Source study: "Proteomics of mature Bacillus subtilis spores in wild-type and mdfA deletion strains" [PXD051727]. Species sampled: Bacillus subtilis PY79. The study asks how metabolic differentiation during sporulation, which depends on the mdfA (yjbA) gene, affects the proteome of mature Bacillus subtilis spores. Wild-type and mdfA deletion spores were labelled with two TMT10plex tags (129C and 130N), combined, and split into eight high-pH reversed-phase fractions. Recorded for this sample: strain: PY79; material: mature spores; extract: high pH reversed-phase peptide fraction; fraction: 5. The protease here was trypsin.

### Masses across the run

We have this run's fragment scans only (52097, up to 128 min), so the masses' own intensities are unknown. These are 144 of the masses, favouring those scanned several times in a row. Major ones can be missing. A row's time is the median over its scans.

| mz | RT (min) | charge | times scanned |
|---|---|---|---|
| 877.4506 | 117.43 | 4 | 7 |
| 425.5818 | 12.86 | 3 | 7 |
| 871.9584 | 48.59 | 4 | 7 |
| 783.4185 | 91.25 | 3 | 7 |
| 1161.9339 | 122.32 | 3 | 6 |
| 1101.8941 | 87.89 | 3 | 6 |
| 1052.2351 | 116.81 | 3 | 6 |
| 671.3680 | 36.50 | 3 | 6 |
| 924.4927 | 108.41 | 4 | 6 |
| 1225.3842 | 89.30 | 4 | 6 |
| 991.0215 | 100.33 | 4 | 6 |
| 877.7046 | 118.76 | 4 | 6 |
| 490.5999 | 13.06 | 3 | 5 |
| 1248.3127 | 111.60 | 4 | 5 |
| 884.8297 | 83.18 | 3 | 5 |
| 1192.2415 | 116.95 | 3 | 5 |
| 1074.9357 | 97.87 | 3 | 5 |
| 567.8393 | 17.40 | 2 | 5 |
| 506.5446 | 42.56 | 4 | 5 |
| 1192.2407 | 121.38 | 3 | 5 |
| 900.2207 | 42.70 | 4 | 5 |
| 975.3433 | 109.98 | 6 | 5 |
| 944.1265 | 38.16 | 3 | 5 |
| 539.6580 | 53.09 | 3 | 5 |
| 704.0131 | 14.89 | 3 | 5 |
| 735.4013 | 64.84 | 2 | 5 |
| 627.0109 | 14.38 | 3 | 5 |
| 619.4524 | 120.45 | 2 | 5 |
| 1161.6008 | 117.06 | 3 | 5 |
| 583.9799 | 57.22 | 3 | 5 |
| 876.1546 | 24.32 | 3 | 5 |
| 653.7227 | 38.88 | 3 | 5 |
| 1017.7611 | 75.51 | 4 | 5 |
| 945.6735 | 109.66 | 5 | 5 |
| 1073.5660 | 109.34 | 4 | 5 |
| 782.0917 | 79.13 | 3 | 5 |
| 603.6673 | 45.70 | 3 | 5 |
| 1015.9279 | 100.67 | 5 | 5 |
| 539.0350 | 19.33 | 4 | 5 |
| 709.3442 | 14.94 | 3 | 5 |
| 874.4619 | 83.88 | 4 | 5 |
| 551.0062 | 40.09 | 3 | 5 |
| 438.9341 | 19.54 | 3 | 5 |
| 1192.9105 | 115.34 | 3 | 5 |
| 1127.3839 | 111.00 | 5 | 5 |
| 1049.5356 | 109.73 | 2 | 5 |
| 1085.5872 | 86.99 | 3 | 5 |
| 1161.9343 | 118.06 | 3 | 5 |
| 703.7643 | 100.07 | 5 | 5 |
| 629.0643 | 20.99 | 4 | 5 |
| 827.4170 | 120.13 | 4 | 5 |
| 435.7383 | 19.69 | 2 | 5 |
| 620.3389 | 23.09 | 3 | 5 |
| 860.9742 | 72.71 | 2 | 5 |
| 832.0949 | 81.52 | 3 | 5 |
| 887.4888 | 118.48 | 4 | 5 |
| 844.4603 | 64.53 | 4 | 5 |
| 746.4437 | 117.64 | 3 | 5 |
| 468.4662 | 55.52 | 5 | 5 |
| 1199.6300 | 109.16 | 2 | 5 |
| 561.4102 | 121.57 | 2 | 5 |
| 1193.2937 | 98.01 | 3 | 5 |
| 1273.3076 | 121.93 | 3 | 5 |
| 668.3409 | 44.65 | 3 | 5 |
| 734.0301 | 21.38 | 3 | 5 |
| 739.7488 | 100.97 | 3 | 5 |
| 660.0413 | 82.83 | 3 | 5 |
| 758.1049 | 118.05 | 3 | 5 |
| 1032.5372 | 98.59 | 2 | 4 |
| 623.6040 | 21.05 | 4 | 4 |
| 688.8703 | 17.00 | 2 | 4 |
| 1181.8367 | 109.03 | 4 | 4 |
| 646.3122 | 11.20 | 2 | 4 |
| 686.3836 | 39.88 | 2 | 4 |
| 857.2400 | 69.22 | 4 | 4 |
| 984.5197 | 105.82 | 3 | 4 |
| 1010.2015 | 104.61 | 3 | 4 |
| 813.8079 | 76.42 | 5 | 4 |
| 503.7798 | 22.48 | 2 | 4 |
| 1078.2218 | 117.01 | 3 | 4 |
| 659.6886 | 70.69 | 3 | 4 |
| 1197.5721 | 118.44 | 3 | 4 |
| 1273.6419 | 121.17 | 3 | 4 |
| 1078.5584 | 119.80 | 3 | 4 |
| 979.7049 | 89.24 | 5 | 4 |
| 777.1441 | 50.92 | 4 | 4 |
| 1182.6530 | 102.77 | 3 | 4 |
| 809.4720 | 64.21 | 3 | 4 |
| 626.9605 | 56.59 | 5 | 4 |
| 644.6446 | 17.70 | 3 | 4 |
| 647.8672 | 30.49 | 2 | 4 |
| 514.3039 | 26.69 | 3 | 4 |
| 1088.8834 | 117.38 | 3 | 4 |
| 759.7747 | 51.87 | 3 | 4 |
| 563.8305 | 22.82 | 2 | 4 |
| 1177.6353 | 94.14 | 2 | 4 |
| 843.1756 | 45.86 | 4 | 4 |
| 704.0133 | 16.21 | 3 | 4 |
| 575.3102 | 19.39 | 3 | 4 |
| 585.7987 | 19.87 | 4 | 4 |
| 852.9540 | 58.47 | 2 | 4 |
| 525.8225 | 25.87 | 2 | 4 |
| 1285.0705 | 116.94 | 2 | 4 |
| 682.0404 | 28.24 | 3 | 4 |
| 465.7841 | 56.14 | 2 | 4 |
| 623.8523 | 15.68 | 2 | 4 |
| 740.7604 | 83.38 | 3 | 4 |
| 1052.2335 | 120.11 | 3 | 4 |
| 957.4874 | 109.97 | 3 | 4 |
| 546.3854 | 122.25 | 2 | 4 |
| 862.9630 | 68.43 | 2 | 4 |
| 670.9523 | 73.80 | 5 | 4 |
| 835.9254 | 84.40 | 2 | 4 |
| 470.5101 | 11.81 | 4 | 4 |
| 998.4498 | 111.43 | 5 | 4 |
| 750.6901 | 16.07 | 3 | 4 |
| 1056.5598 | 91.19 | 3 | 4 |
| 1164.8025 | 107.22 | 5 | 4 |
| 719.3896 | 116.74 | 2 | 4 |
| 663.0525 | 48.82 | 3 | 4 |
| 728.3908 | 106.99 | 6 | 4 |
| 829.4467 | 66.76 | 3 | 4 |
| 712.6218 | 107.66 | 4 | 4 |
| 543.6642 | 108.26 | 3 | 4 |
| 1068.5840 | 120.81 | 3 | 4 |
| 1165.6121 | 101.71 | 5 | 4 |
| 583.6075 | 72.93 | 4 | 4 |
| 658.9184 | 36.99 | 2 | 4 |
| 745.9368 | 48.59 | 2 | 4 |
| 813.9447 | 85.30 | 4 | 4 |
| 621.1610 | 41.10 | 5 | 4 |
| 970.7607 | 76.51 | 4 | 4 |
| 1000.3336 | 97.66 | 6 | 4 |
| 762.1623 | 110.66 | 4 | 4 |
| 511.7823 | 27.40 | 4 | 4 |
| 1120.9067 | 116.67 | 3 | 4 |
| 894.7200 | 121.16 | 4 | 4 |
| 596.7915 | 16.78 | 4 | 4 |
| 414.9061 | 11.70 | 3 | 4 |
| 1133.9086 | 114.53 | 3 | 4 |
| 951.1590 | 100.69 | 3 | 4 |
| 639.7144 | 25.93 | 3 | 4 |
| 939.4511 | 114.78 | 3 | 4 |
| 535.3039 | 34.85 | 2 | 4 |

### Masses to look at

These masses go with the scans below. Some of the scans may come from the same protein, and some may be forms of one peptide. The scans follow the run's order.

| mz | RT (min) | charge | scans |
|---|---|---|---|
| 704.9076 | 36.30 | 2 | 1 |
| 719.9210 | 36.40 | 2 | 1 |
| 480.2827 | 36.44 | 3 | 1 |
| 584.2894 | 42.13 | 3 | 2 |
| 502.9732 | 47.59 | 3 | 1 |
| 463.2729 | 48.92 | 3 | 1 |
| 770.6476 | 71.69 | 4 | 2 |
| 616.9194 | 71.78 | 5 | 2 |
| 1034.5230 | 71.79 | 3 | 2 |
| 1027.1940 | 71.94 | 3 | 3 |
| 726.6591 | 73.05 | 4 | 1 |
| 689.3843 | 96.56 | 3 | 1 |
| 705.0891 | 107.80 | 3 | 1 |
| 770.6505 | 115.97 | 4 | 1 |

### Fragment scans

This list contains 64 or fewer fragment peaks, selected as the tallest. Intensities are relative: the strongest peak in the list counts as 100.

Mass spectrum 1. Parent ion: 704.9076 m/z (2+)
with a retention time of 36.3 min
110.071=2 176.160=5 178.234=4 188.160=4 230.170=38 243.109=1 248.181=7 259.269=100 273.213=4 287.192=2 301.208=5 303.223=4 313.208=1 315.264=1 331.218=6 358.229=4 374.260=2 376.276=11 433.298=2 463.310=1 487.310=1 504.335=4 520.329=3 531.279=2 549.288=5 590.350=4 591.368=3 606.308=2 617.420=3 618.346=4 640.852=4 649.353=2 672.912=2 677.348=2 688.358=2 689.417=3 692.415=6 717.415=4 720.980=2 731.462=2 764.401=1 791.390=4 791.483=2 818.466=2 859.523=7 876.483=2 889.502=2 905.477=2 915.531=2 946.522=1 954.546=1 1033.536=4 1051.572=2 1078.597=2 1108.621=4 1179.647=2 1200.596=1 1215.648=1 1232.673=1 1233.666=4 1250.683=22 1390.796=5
Rank 1: [+229.1629]-AGPYVTAGSK[+229.1629]
Confidence in the match: highly likely, 90%
Labelled peaks: 376.276 = y1, 463.310 = y2, 520.329 = y3, 591.368 = y4, 692.415 = y5, 791.483 = y6, 954.546 = y7, 1108.621 = y9, 301.208 = b1, 358.229 = b2, 618.346 = b4, 717.415 = b5, 818.466 = b6, 889.502 = b7, 946.522 = b8, 273.213 = a1, 590.350 = a4, 689.417 = a5, 230.170 = whole tag

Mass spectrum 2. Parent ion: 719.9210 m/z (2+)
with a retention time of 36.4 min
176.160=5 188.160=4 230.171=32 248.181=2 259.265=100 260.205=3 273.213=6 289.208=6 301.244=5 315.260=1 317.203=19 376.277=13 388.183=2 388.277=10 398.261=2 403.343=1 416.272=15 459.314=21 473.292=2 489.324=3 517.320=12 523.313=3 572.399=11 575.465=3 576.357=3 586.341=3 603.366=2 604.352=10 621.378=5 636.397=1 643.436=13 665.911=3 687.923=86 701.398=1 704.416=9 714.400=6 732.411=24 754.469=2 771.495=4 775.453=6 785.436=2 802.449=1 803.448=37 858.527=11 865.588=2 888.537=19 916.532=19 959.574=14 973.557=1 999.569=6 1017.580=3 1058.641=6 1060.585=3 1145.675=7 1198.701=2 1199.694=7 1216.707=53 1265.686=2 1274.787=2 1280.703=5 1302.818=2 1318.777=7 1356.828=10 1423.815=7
Rank 1: [+229.1629]-SVTSQAIM[+15.9949]K[+229.1629]
Confidence in the match: almost certain, 99%
Labelled peaks: 376.277 = y1, 523.313 = y2, 636.397 = y3, 317.203 = b1, 416.272 = b2, 517.320 = b3, 604.352 = b4, 732.411 = b5, 803.448 = b6, 916.532 = b7, 459.314 = y2-CH4SO, 572.399 = y3-CH4SO, 643.436 = y4-CH4SO, 771.495 = y5-CH4SO, 858.527 = y6-CH4SO, 959.574 = y7-CH4SO, 1058.641 = y8-CH4SO, 398.261 = b2-H2O, 586.341 = b4-H2O, 714.400 = b5-H2O, 785.436 = b6-H2O, 999.569 = b8-CH4SO, 289.208 = a1, 388.277 = a2, 489.324 = a3, 576.357 = a4, 704.416 = a5, 775.453 = a6, 888.537 = a7, 687.923 = prec-CH4SO(2+), 388.183 = internal TSQA, 230.171 = whole tag

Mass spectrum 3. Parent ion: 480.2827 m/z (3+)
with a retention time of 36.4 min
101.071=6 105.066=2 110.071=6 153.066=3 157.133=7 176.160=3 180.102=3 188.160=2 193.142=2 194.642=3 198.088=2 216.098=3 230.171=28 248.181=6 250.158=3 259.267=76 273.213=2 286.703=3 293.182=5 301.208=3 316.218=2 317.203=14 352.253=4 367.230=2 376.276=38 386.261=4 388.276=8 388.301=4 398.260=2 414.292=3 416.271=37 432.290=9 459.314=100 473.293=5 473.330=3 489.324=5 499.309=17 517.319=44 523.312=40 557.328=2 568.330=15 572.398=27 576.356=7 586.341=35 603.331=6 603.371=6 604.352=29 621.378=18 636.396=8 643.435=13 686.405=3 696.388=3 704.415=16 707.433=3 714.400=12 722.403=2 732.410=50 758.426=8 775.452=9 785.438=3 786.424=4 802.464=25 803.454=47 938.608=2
Same neutral mass as scan 2, in a different charge state and at about the same time. Shared peaks include scan 2's b2, b3, b4, b5, b6, y1, y2 and y3.
Rank 1: [+229.1629]-SVTSQAIM[+15.9949]K[+229.1629]
Confidence in the match: almost certain, 99%
Labelled peaks: 376.276 = y1, 523.312 = y2, 636.396 = y3, 707.433 = y4, 317.203 = b1, 416.271 = b2, 517.319 = b3, 604.352 = b4, 732.410 = b5, 803.454 = b6, 459.314 = y2-CH4SO, 572.398 = y3-CH4SO, 643.435 = y4-CH4SO, 398.260 = b2-H2O, 499.309 = b3-H2O, 586.341 = b4-H2O, 714.400 = b5-H2O, 785.438 = b6-H2O, 786.424 = b6-NH3, 388.276 = a2, 489.324 = a3, 576.356 = a4, 704.415 = a5, 775.452 = a6, 198.088 = internal SQ-H2O, 216.098 = internal SQ, 101.071 = Imm-Q, 230.171 = whole tag

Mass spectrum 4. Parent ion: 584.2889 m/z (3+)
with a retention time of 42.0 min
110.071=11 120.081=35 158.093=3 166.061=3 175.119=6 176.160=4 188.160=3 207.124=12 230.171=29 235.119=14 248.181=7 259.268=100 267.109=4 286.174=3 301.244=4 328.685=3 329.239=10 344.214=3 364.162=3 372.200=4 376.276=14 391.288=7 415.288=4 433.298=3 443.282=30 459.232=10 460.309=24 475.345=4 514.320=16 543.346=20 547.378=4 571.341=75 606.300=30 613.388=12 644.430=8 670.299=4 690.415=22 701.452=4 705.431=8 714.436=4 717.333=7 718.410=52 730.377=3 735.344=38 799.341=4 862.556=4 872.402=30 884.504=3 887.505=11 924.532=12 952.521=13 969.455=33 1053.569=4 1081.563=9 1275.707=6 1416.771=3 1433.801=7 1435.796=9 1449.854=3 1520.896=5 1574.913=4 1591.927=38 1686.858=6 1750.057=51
Rank 1: [+229.1629]-VNQFPHEFSGGM[+15.9949]R
Confidence in the match: almost certain, 99%
Labelled peaks: 175.119 = y1, 670.299 = y6, 799.341 = y7, 329.239 = b1, 443.282 = b2, 571.341 = b3, 718.410 = b4, 952.521 = b6, 1081.563 = b7, 158.093 = y1-NH3, 372.200 = y4-CH4SO, 459.232 = y5-CH4SO, 606.300 = y6-CH4SO, 735.344 = y7-CH4SO, 872.402 = y8-CH4SO, 969.455 = y9-CH4SO, 301.244 = a1, 415.288 = a2, 543.346 = a3, 690.415 = a4, 924.532 = a6, 1053.569 = a7, 364.162 = internal PHE, 110.071 = Imm-H, 120.081 = Imm-F, 230.171 = whole tag

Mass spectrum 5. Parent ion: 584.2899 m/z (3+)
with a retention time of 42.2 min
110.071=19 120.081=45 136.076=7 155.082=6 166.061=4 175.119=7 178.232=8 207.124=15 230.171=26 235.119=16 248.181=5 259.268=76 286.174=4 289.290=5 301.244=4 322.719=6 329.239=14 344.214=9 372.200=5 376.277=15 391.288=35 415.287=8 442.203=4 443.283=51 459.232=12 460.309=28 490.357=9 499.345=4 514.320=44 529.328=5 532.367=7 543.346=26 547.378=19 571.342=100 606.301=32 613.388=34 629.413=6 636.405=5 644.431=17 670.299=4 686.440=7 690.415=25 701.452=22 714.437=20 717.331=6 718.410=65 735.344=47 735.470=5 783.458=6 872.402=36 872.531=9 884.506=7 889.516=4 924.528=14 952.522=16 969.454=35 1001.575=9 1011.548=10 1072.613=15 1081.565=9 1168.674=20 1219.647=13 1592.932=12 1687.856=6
The same precursor as scan 4 and at about the same time. The peaks in common include scan 4's b1, b2, b3, b4, b6, b7, y1 and y6.
Rank 1: [+229.1629]-VNQFPHEFSGGM[+15.9949]R
Confidence in the match: almost certain, 99%
Labelled peaks: 175.119 = y1, 670.299 = y6, 329.239 = b1, 443.283 = b2, 571.342 = b3, 718.410 = b4, 952.522 = b6, 1081.565 = b7, 372.200 = y4-CH4SO, 459.232 = y5-CH4SO, 606.301 = y6-CH4SO, 735.344 = y7-CH4SO, 872.402 = y8-CH4SO, 969.454 = y9-CH4SO, 301.244 = a1, 415.287 = a2, 543.346 = a3, 690.415 = a4, 924.528 = a6, 110.071 = Imm-H, 120.081 = Imm-F, 230.171 = whole tag

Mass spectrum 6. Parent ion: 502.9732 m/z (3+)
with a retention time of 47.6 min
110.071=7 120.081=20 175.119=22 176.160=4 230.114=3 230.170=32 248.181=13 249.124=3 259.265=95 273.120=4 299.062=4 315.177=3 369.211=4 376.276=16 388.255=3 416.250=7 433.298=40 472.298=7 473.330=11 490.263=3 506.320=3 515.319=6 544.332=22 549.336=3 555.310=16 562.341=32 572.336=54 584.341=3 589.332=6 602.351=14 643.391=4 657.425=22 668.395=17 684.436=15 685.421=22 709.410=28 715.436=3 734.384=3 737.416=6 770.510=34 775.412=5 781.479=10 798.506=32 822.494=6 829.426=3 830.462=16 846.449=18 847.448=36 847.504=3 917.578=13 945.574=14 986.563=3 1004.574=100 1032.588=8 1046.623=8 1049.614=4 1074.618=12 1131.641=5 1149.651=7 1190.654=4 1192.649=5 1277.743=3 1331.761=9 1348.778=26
Rank 1: [+229.1629]-RGEILFEGK[+229.1629]
Confidence in the match: almost certain, 99%
Labelled peaks: 376.276 = y1, 433.298 = y2, 562.341 = y3, 709.410 = y4, 822.494 = y5, 572.336 = b3, 685.421 = b4, 798.506 = b5, 945.574 = b6, 1074.618 = b7, 1131.641 = b8, 544.332 = y3-H2O, 555.310 = b3-NH3, 668.395 = b4-NH3, 781.479 = b5-NH3, 657.425 = a4, 770.510 = a5, 917.578 = a6, 1046.623 = a7, 120.081 = Imm-F, 230.170 = whole tag

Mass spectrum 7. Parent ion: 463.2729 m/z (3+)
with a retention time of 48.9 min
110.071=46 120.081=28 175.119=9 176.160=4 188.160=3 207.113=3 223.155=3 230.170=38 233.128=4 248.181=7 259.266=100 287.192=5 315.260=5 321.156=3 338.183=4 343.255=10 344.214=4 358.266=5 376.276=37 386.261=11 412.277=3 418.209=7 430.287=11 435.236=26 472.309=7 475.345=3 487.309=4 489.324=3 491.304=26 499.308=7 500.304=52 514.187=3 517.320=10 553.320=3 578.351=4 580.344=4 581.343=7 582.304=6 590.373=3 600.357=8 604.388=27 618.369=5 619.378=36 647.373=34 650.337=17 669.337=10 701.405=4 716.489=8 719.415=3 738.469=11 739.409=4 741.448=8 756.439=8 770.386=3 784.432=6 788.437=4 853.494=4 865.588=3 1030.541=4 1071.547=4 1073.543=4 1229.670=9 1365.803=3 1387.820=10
Rank 1: [+229.1629]-GVNFHLDK[+229.1629]
Confidence in the match: almost certain, 99%
Labelled peaks: 376.276 = y1, 491.304 = y2, 604.388 = y3, 741.448 = y4, 287.192 = b1, 386.261 = b2, 500.304 = b3, 647.373 = b4, 784.432 = b5, 358.266 = a2, 472.309 = a3, 619.378 = a4, 756.439 = a5, 1387.820 = prec, 110.071 = Imm-H, 120.081 = Imm-F, 230.170 = whole tag
Looks chimeric with: [+229.1629]-ISSTTSFPYR (3+), giving 175.119 = y1, 338.183 = y2, 430.287 = b2, 435.236 = y3, 517.320 = b3, 582.304 = y4, 618.369 = b4, 669.337 = y5, 719.415 = b5, 770.386 = y6

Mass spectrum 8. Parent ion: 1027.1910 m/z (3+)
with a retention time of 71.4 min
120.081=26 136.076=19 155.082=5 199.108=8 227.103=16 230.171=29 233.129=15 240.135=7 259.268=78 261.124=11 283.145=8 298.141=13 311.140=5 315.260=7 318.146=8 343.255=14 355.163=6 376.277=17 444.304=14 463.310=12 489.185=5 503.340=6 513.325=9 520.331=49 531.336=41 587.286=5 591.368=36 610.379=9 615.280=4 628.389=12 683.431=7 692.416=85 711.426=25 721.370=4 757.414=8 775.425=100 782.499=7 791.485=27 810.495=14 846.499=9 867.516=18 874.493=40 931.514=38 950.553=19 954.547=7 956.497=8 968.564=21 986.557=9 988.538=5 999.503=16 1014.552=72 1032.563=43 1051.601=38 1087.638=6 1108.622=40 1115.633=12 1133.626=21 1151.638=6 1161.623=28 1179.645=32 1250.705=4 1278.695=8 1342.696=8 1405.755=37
Relative to scan 1, the neutral mass is about 1670.75 Da heavier. The peaks in common include scan 1's y1, y2, y3, y4, y5, y6, y7 and y9.
Rank 1: [+229.1629]-ITSPM[+15.9949]VGTFYASSSPEAGPYVTAGSK[+229.1629]
Confidence in the match: almost certain, 99%
Labelled peaks: 376.277 = y1, 463.310 = y2, 520.331 = y3, 591.368 = y4, 692.416 = y5, 791.485 = y6, 954.547 = y7, 1051.601 = y8, 1108.622 = y9, 1405.755 = y12, 343.255 = b1, 444.304 = b2, 531.336 = b3, 628.389 = b4, 775.425 = b5, 874.493 = b6, 931.514 = b7, 1032.563 = b8, 1342.696 = b10, 513.325 = b3-H2O, 610.379 = b4-H2O, 711.426 = b5-CH4SO, 757.414 = b5-H2O, 810.495 = b6-CH4SO, 867.516 = b7-CH4SO, 968.564 = b8-CH4SO, 1014.552 = b8-H2O, 1115.633 = b9-CH4SO, 1161.623 = b9-H2O, 1278.695 = b10-CH4SO, 315.260 = a1, 503.340 = a3, 846.499 = a6, 155.082 = internal GP, 199.108 = internal PE-CO, 227.103 = internal PE, 233.129 = internal PY-CO, 261.124 = internal PY, 283.145 = internal FY-CO, 298.141 = internal PEA, 311.140 = internal FY, 318.146 = internal GPY, 355.163 = internal PEAG, 615.280 = internal PEAGPY, 120.081 = Imm-F, 136.076 = Imm-Y, 230.171 = whole tag

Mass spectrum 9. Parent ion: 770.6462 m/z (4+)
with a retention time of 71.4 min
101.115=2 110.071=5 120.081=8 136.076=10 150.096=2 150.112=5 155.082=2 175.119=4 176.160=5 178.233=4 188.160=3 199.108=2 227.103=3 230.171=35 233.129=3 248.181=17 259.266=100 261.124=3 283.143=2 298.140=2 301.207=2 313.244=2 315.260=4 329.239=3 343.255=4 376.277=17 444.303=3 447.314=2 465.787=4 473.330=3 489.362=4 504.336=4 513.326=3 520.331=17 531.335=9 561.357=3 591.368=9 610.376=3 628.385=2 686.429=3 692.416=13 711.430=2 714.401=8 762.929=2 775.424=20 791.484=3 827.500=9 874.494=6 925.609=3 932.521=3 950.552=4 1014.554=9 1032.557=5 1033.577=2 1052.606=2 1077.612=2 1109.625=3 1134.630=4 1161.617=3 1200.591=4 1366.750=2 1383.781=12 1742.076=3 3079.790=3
Same neutral mass as scan 8, at another charge and at about the same time. Recurring here: that scan's b5, b6, b8, y1, y3, y4, y5 and y6.
Rank 1: [+229.1629]-ITSPM[+15.9949]VGTFYASSSPEAGPYVTAGSK[+229.1629]
Confidence in the match: highly likely, 90%
Labelled peaks: 376.277 = y1, 520.331 = y3, 591.368 = y4, 692.416 = y5, 791.484 = y6, 343.255 = b1, 444.303 = b2, 531.335 = b3, 628.385 = b4, 775.424 = b5, 874.494 = b6, 1032.557 = b8, 513.326 = b3-H2O, 610.376 = b4-H2O, 711.430 = b5-CH4SO, 1014.554 = b8-H2O, 1161.617 = b9-H2O, 315.260 = a1, 298.140 = internal PEA, 120.081 = Imm-F, 136.076 = Imm-Y, 230.171 = whole tag

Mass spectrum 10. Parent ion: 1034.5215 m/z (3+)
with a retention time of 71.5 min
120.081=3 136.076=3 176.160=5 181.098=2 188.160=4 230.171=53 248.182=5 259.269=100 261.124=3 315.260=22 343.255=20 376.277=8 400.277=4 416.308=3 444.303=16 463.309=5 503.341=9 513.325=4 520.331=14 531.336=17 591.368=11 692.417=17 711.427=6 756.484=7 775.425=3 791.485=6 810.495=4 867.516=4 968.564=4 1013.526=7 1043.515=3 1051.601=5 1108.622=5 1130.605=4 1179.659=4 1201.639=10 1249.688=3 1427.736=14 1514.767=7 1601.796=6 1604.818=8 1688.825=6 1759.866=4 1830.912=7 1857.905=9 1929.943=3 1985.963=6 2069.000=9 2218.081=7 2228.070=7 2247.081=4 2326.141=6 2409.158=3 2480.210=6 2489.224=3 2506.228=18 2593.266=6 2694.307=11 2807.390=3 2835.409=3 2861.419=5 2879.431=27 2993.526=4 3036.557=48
Relative to scan 9, this peptide measures about 21.99 Da heavier. Recurring here: scan 9's b2, b3, b5, y1, y3, y4, y5 and y6.
Rank 1: [+229.1629]-ITSPM[+15.9949]VGTFYASSSPEAGPYVTAGSK[+229.1629] with a sodium ion in place of a proton (+21.982 Da); the site is not settled
Confidence in the match: highly likely, 90%
Labelled peaks: 376.277 = y1, 463.309 = y2, 520.331 = y3, 591.368 = y4, 692.417 = y5, 791.485 = y6, 1051.601 = y8, 1108.622 = y9, 1179.659 = y10, 1427.736 = y12, 1514.767 = y13, 1601.796 = y14, 1688.825 = y15, 1759.866 = y16, 2228.070 = y20, 343.255 = b1, 444.303 = b2, 531.336 = b3, 775.425 = b5, 513.325 = b3-H2O, 711.427 = b5-CH4SO, 810.495 = b6-CH4SO, 867.516 = b7-CH4SO, 968.564 = b8-CH4SO, 1929.943 = b17-CH4SO, 2247.081 = b20-CH4SO, 315.260 = a1, 416.308 = a2, 503.341 = a3, 120.081 = Imm-F, 136.076 = Imm-Y, 230.171 = whole tag

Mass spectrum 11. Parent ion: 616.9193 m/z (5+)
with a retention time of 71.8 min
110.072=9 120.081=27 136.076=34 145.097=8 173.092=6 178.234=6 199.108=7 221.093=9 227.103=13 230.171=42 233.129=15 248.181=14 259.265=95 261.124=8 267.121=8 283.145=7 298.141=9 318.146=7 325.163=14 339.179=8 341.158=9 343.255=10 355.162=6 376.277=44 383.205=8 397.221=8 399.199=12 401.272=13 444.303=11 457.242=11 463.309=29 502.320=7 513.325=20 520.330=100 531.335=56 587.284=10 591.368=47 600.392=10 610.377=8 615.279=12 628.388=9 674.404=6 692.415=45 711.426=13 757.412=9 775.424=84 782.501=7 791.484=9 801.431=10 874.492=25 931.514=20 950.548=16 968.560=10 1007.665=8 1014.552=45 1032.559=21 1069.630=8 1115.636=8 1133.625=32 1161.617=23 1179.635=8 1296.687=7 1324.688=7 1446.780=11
Rank 1: [+229.1629]-ITSPM[+15.9949]VGTFYASSSPEAGPYVTAGSK[+229.1629] picked at isotope +1
Confidence in the match: almost certain, 99%
Labelled peaks: 376.277 = y1, 463.309 = y2, 520.330 = y3, 591.368 = y4, 692.415 = y5, 791.484 = y6, 343.255 = b1, 444.303 = b2, 531.335 = b3, 628.388 = b4, 775.424 = b5, 874.492 = b6, 931.514 = b7, 1032.559 = b8, 1179.635 = b9, 502.320 = y3-H2O, 674.404 = y5-H2O, 513.325 = b3-H2O, 610.377 = b4-H2O, 711.426 = b5-CH4SO, 757.412 = b5-H2O, 968.560 = b8-CH4SO, 1014.552 = b8-H2O, 1115.636 = b9-CH4SO, 1161.617 = b9-H2O, 1324.688 = b10-H2O, 600.392 = a4, 145.097 = internal TA-CO, 173.092 = internal TA, 199.108 = internal PE-CO, 227.103 = internal PE, 233.129 = internal PY-CO, 261.124 = internal PY, 298.141 = internal PEA, 318.146 = internal GPY, 355.162 = internal PEAG, 615.279 = internal PEAGPY, 120.081 = Imm-F, 136.076 = Imm-Y, 230.171 = whole tag

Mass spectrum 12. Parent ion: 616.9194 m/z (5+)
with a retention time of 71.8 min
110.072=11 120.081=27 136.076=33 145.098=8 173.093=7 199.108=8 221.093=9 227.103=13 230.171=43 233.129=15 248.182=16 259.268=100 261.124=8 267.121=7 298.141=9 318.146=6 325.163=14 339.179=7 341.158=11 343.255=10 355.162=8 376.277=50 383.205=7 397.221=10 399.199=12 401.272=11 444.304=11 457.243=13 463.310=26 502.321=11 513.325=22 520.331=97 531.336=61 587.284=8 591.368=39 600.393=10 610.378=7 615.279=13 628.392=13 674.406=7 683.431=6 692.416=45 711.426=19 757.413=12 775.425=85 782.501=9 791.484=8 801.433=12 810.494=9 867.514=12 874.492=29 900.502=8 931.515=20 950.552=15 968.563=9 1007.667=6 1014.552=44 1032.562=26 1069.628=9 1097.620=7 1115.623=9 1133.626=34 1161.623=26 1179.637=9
Rank 1: [+229.1629]-ITSPM[+15.9949]VGTFYASSSPEAGPYVTAGSK[+229.1629] picked at isotope +1
Confidence in the match: almost certain, 99%
Labelled peaks: 376.277 = y1, 463.310 = y2, 520.331 = y3, 591.368 = y4, 692.416 = y5, 791.484 = y6, 343.255 = b1, 444.304 = b2, 531.336 = b3, 628.392 = b4, 775.425 = b5, 874.492 = b6, 931.515 = b7, 1032.562 = b8, 1179.637 = b9, 502.321 = y3-H2O, 674.406 = y5-H2O, 513.325 = b3-H2O, 610.378 = b4-H2O, 711.426 = b5-CH4SO, 757.413 = b5-H2O, 810.494 = b6-CH4SO, 867.514 = b7-CH4SO, 968.563 = b8-CH4SO, 1014.552 = b8-H2O, 1161.623 = b9-H2O, 600.393 = a4, 145.098 = internal TA-CO, 173.093 = internal TA, 199.108 = internal PE-CO, 227.103 = internal PE, 233.129 = internal PY-CO, 261.124 = internal PY, 298.141 = internal PEA, 318.146 = internal GPY, 355.162 = internal PEAG, 615.279 = internal PEAGPY, 120.081 = Imm-F, 136.076 = Imm-Y, 230.171 = whole tag

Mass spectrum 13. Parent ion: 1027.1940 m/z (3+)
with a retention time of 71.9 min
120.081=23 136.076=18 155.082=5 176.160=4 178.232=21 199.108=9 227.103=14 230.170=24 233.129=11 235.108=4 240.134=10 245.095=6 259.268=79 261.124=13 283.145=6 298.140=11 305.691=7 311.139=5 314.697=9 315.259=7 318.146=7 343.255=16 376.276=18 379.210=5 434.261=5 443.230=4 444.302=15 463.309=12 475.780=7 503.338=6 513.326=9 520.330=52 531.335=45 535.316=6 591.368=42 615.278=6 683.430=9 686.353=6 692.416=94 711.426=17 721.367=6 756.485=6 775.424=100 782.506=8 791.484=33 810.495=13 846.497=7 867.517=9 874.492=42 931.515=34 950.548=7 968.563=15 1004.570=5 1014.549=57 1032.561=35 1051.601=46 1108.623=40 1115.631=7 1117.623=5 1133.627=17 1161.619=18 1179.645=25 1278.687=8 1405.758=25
The same neutral mass as scan 9, at another charge. Shared peaks include that scan's b5, b6, b8, y1, y3, y4, y5 and y6.
Rank 1: [+229.1629]-ITSPM[+15.9949]VGTFYASSSPEAGPYVTAGSK[+229.1629]
Confidence in the match: almost certain, 99%
Labelled peaks: 376.276 = y1, 463.309 = y2, 520.330 = y3, 591.368 = y4, 692.416 = y5, 791.484 = y6, 1051.601 = y8, 1108.623 = y9, 1405.758 = y12, 343.255 = b1, 444.302 = b2, 531.335 = b3, 775.424 = b5, 874.492 = b6, 931.515 = b7, 1032.561 = b8, 513.326 = b3-H2O, 711.426 = b5-CH4SO, 810.495 = b6-CH4SO, 867.517 = b7-CH4SO, 968.563 = b8-CH4SO, 1014.549 = b8-H2O, 1115.631 = b9-CH4SO, 1161.619 = b9-H2O, 315.259 = a1, 503.338 = a3, 846.497 = a6, 1004.570 = a8, 155.082 = internal GP, 199.108 = internal PE-CO, 227.103 = internal PE, 233.129 = internal PY-CO, 235.108 = internal YA, 245.095 = internal PM[+15.9949], 261.124 = internal PY, 283.145 = internal FY-CO, 298.140 = internal PEA, 311.139 = internal FY, 318.146 = internal GPY, 615.278 = internal PEAGPY, 120.081 = Imm-F, 136.076 = Imm-Y, 230.170 = whole tag

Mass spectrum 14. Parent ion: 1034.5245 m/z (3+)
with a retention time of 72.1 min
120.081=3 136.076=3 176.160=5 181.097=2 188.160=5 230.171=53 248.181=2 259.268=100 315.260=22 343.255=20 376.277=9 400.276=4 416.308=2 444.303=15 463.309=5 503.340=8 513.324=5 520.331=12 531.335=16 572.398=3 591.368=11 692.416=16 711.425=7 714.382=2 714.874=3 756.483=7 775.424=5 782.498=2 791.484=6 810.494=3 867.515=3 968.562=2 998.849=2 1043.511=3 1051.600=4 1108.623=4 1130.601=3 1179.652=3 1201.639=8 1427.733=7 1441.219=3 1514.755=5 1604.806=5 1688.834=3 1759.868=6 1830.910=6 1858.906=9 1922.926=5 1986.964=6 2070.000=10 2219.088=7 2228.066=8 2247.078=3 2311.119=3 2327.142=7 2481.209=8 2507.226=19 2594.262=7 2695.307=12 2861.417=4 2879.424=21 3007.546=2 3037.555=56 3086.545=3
The same precursor as scan 10. Shared peaks include scan 10's y6, y8, y9, y10, y12, y15, y16 and y20.
Rank 1: [+229.1629]-ITSPM[+15.9949]VGTFYASSSPEAGPYVTAGSK[+229.1629] and a sodium ion in place of a proton (+21.982 Da), position not fixed by the fragments
Confidence in the match: highly likely, 90%
Labelled peaks: 376.277 = y1, 463.309 = y2, 520.331 = y3, 591.368 = y4, 692.416 = y5, 791.484 = y6, 1051.600 = y8, 1108.623 = y9, 1179.652 = y10, 1427.733 = y12, 1688.834 = y15, 1759.868 = y16, 2070.000 = y18, 2228.066 = y20, 2327.142 = y21, 343.255 = b1, 444.303 = b2, 531.335 = b3, 775.424 = b5, 2507.226 = y23-CH4SO, 2594.262 = y24-CH4SO, 2695.307 = y25-CH4SO, 513.324 = b3-H2O, 711.425 = b5-CH4SO, 810.494 = b6-CH4SO, 867.515 = b7-CH4SO, 968.562 = b8-CH4SO, 1858.906 = b16-CH4SO, 1986.964 = b18-CH4SO, 2247.078 = b20-CH4SO, 315.260 = a1, 416.308 = a2, 503.340 = a3, 120.081 = Imm-F, 136.076 = Imm-Y, 230.171 = whole tag

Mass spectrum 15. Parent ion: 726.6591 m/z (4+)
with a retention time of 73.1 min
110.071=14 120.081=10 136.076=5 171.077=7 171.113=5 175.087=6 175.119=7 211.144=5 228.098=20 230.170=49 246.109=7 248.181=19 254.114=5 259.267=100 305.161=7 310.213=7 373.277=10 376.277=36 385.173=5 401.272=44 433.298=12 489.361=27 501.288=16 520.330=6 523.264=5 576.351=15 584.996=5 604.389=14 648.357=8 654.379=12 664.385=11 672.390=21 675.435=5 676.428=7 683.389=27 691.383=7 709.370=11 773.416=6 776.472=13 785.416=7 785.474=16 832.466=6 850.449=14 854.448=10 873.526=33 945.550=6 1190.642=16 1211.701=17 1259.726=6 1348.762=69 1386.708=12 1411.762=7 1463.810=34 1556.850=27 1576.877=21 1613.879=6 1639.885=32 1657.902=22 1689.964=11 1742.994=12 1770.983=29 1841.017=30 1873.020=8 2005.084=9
Rank 1: [+229.1629]-GVN[+0.9840]FHLDK[+229.1629]GETLAIVGESGSGK[+229.1629]
Confidence in the match: highly likely, 95%
Labelled peaks: 376.277 = y1, 433.298 = y2, 520.330 = y3, 664.385 = y5, 850.449 = y7, 501.288 = b3, 648.357 = b4, 785.416 = b5, 1556.850 = b10, 1657.902 = b11, 1770.983 = b12, 1639.885 = b11-H2O, 1742.994 = a12, 110.071 = Imm-H, 120.081 = Imm-F, 230.170 = whole tag

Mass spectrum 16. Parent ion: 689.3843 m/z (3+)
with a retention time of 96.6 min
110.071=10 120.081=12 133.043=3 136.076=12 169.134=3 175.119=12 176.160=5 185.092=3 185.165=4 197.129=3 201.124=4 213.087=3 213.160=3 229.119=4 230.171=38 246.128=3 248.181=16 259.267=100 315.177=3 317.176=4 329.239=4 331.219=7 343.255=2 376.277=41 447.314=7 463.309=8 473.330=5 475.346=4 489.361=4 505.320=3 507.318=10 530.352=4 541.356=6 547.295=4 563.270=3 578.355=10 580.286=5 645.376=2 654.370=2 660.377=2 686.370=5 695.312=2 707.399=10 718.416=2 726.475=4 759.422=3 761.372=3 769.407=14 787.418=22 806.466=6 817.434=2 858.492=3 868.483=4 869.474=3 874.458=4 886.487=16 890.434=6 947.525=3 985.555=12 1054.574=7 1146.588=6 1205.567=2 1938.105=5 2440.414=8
Rank 1: [+229.1629]-VNENTVVC[+57.0215]IVEAMK[+229.1629] picked at isotope +2
Confidence in the match: almost certain, 99%
Labelled peaks: 376.277 = y1, 507.318 = y2, 578.355 = y3, 707.399 = y4, 806.466 = y5, 329.239 = b1, 686.370 = b4, 787.418 = b5, 886.487 = b6, 985.555 = b7, 769.407 = b5-H2O, 868.483 = b6-H2O, 759.422 = a5, 858.492 = a6, 133.043 = Imm-C(cam), 230.171 = whole tag

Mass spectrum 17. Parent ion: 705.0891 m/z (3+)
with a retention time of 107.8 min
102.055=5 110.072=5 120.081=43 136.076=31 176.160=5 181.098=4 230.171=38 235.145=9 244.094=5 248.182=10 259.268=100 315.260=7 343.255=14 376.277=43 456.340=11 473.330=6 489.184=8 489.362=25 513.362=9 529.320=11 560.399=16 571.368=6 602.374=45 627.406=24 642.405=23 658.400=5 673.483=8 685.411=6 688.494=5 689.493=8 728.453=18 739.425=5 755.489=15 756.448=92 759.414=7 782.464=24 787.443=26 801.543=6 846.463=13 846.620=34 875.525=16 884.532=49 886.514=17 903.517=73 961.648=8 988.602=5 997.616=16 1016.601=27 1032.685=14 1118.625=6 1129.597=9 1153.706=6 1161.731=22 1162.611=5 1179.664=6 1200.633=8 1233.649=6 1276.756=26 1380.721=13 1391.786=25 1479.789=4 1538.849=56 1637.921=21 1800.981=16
Rank 1: [+229.1629]-AVELLELVGIPM[+15.9949]PEK[+229.1629] picked at isotope +1
Confidence in the match: almost certain, 98%
Labelled peaks: 376.277 = y1, 602.374 = y3, 846.463 = y5, 529.320 = b3, 642.405 = b4, 755.489 = b5, 884.532 = b6, 997.616 = b7, 1153.706 = b9, 685.411 = y4-CH4SO, 782.464 = y5-CH4SO, 102.055 = Imm-E, 230.171 = whole tag

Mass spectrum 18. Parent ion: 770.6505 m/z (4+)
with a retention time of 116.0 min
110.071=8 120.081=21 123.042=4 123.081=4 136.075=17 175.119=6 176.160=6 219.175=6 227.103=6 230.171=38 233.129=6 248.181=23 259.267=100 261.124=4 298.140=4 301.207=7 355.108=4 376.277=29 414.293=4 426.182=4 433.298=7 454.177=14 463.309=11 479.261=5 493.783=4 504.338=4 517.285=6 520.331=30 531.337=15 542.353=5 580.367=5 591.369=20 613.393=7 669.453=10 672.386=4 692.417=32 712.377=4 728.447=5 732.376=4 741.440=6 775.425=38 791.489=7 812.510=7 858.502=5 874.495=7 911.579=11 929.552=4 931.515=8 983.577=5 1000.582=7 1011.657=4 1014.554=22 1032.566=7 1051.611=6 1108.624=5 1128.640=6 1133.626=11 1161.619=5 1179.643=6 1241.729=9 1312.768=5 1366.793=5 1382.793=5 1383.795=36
The same neutral mass as scan 13, in a different charge state, but 44 min later. Shared peaks include scan 13's y1, y2, y3, y4, y5, y6, y8 and y9.
Rank 1: [+229.1629]-ITSPM[+15.9949]VGTFYASSSPEAGPYVTAGSK[+229.1629]
Confidence in the match: almost certain, 99%
Labelled peaks: 376.277 = y1, 463.309 = y2, 520.331 = y3, 591.369 = y4, 692.417 = y5, 791.489 = y6, 1051.611 = y8, 1108.624 = y9, 531.337 = b3, 775.425 = b5, 874.495 = b6, 931.515 = b7, 1032.566 = b8, 1179.643 = b9, 1014.554 = b8-H2O, 1161.619 = b9-H2O, 298.140 = internal PEA, 120.081 = Imm-F, 136.075 = Imm-Y, 230.171 = whole tag
Looks chimeric with: [+229.1629]-ALQAAGLEVTAIR (2+), giving 175.119 = y1, 414.293 = b2, 542.353 = b3, 613.393 = b4, 858.502 = y8, 929.552 = y9, 983.577 = b8, 1000.582 = y10, 1128.640 = y11, 1241.729 = y12

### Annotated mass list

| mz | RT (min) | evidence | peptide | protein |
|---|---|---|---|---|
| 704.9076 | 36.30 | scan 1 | [+229.1629]-AGPYVTAGSK[+229.1629] | accB |
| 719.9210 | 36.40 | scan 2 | [+229.1629]-SVTSQAIM[+15.9949]K[+229.1629] | oppD |
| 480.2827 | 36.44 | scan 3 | [+229.1629]-SVTSQAIM[+15.9949]K[+229.1629] | oppD |
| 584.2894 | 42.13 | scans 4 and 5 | [+229.1629]-VNQFPHEFSGGM[+15.9949]R | oppD |
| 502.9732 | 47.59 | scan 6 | [+229.1629]-RGEILFEGK[+229.1629] | oppD |
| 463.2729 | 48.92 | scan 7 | [+229.1629]-GVNFHLDK[+229.1629] | oppD |
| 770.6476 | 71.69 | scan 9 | [+229.1629]-ITSPM[+15.9949]VGTFYASSSPEAGPYVTAGSK[+229.1629] | accB |
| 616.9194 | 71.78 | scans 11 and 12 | [+229.1629]-ITSPM[+15.9949]VGTFYASSSPEAGPYVTAGSK[+229.1629] picked at isotope +1 | accB |
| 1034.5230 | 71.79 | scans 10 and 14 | [+229.1629]-ITSPM[+15.9949]VGTFYASSSPEAGPYVTAGSK[+229.1629] with a sodium ion in place of a proton (+21.982 Da) (unlocalised) | accB |
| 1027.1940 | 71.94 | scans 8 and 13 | [+229.1629]-ITSPM[+15.9949]VGTFYASSSPEAGPYVTAGSK[+229.1629] | accB |
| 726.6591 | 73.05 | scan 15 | [+229.1629]-GVN[+0.9840]FHLDK[+229.1629]GETLAIVGESGSGK[+229.1629] | oppD |
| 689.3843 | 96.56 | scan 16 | [+229.1629]-VNENTVVC[+57.0215]IVEAMK[+229.1629] picked at isotope +2 | accB |
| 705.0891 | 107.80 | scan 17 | [+229.1629]-AVELLELVGIPM[+15.9949]PEK[+229.1629] picked at isotope +1 | oppD |
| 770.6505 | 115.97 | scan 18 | [+229.1629]-ITSPM[+15.9949]VGTFYASSSPEAGPYVTAGSK[+229.1629] | accB |

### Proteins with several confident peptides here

- Scans 1, 8, 9, 10, 11, 12, 13, 14, 16 and 18: 3 peptides of Biotin carboxyl carrier protein of acetyl-CoA carboxylase (accB, P49786). These scans cover residues 84-123 of its 159 residues.
- Scans 2, 3, 4, 5, 6, 7, 15 and 17: 6 peptides of Oligopeptide transport ATP-binding protein OppD (oppD, P24136). These scans cover residues 29-59, 70-78, 136-150 and 152-164 of its 358 residues.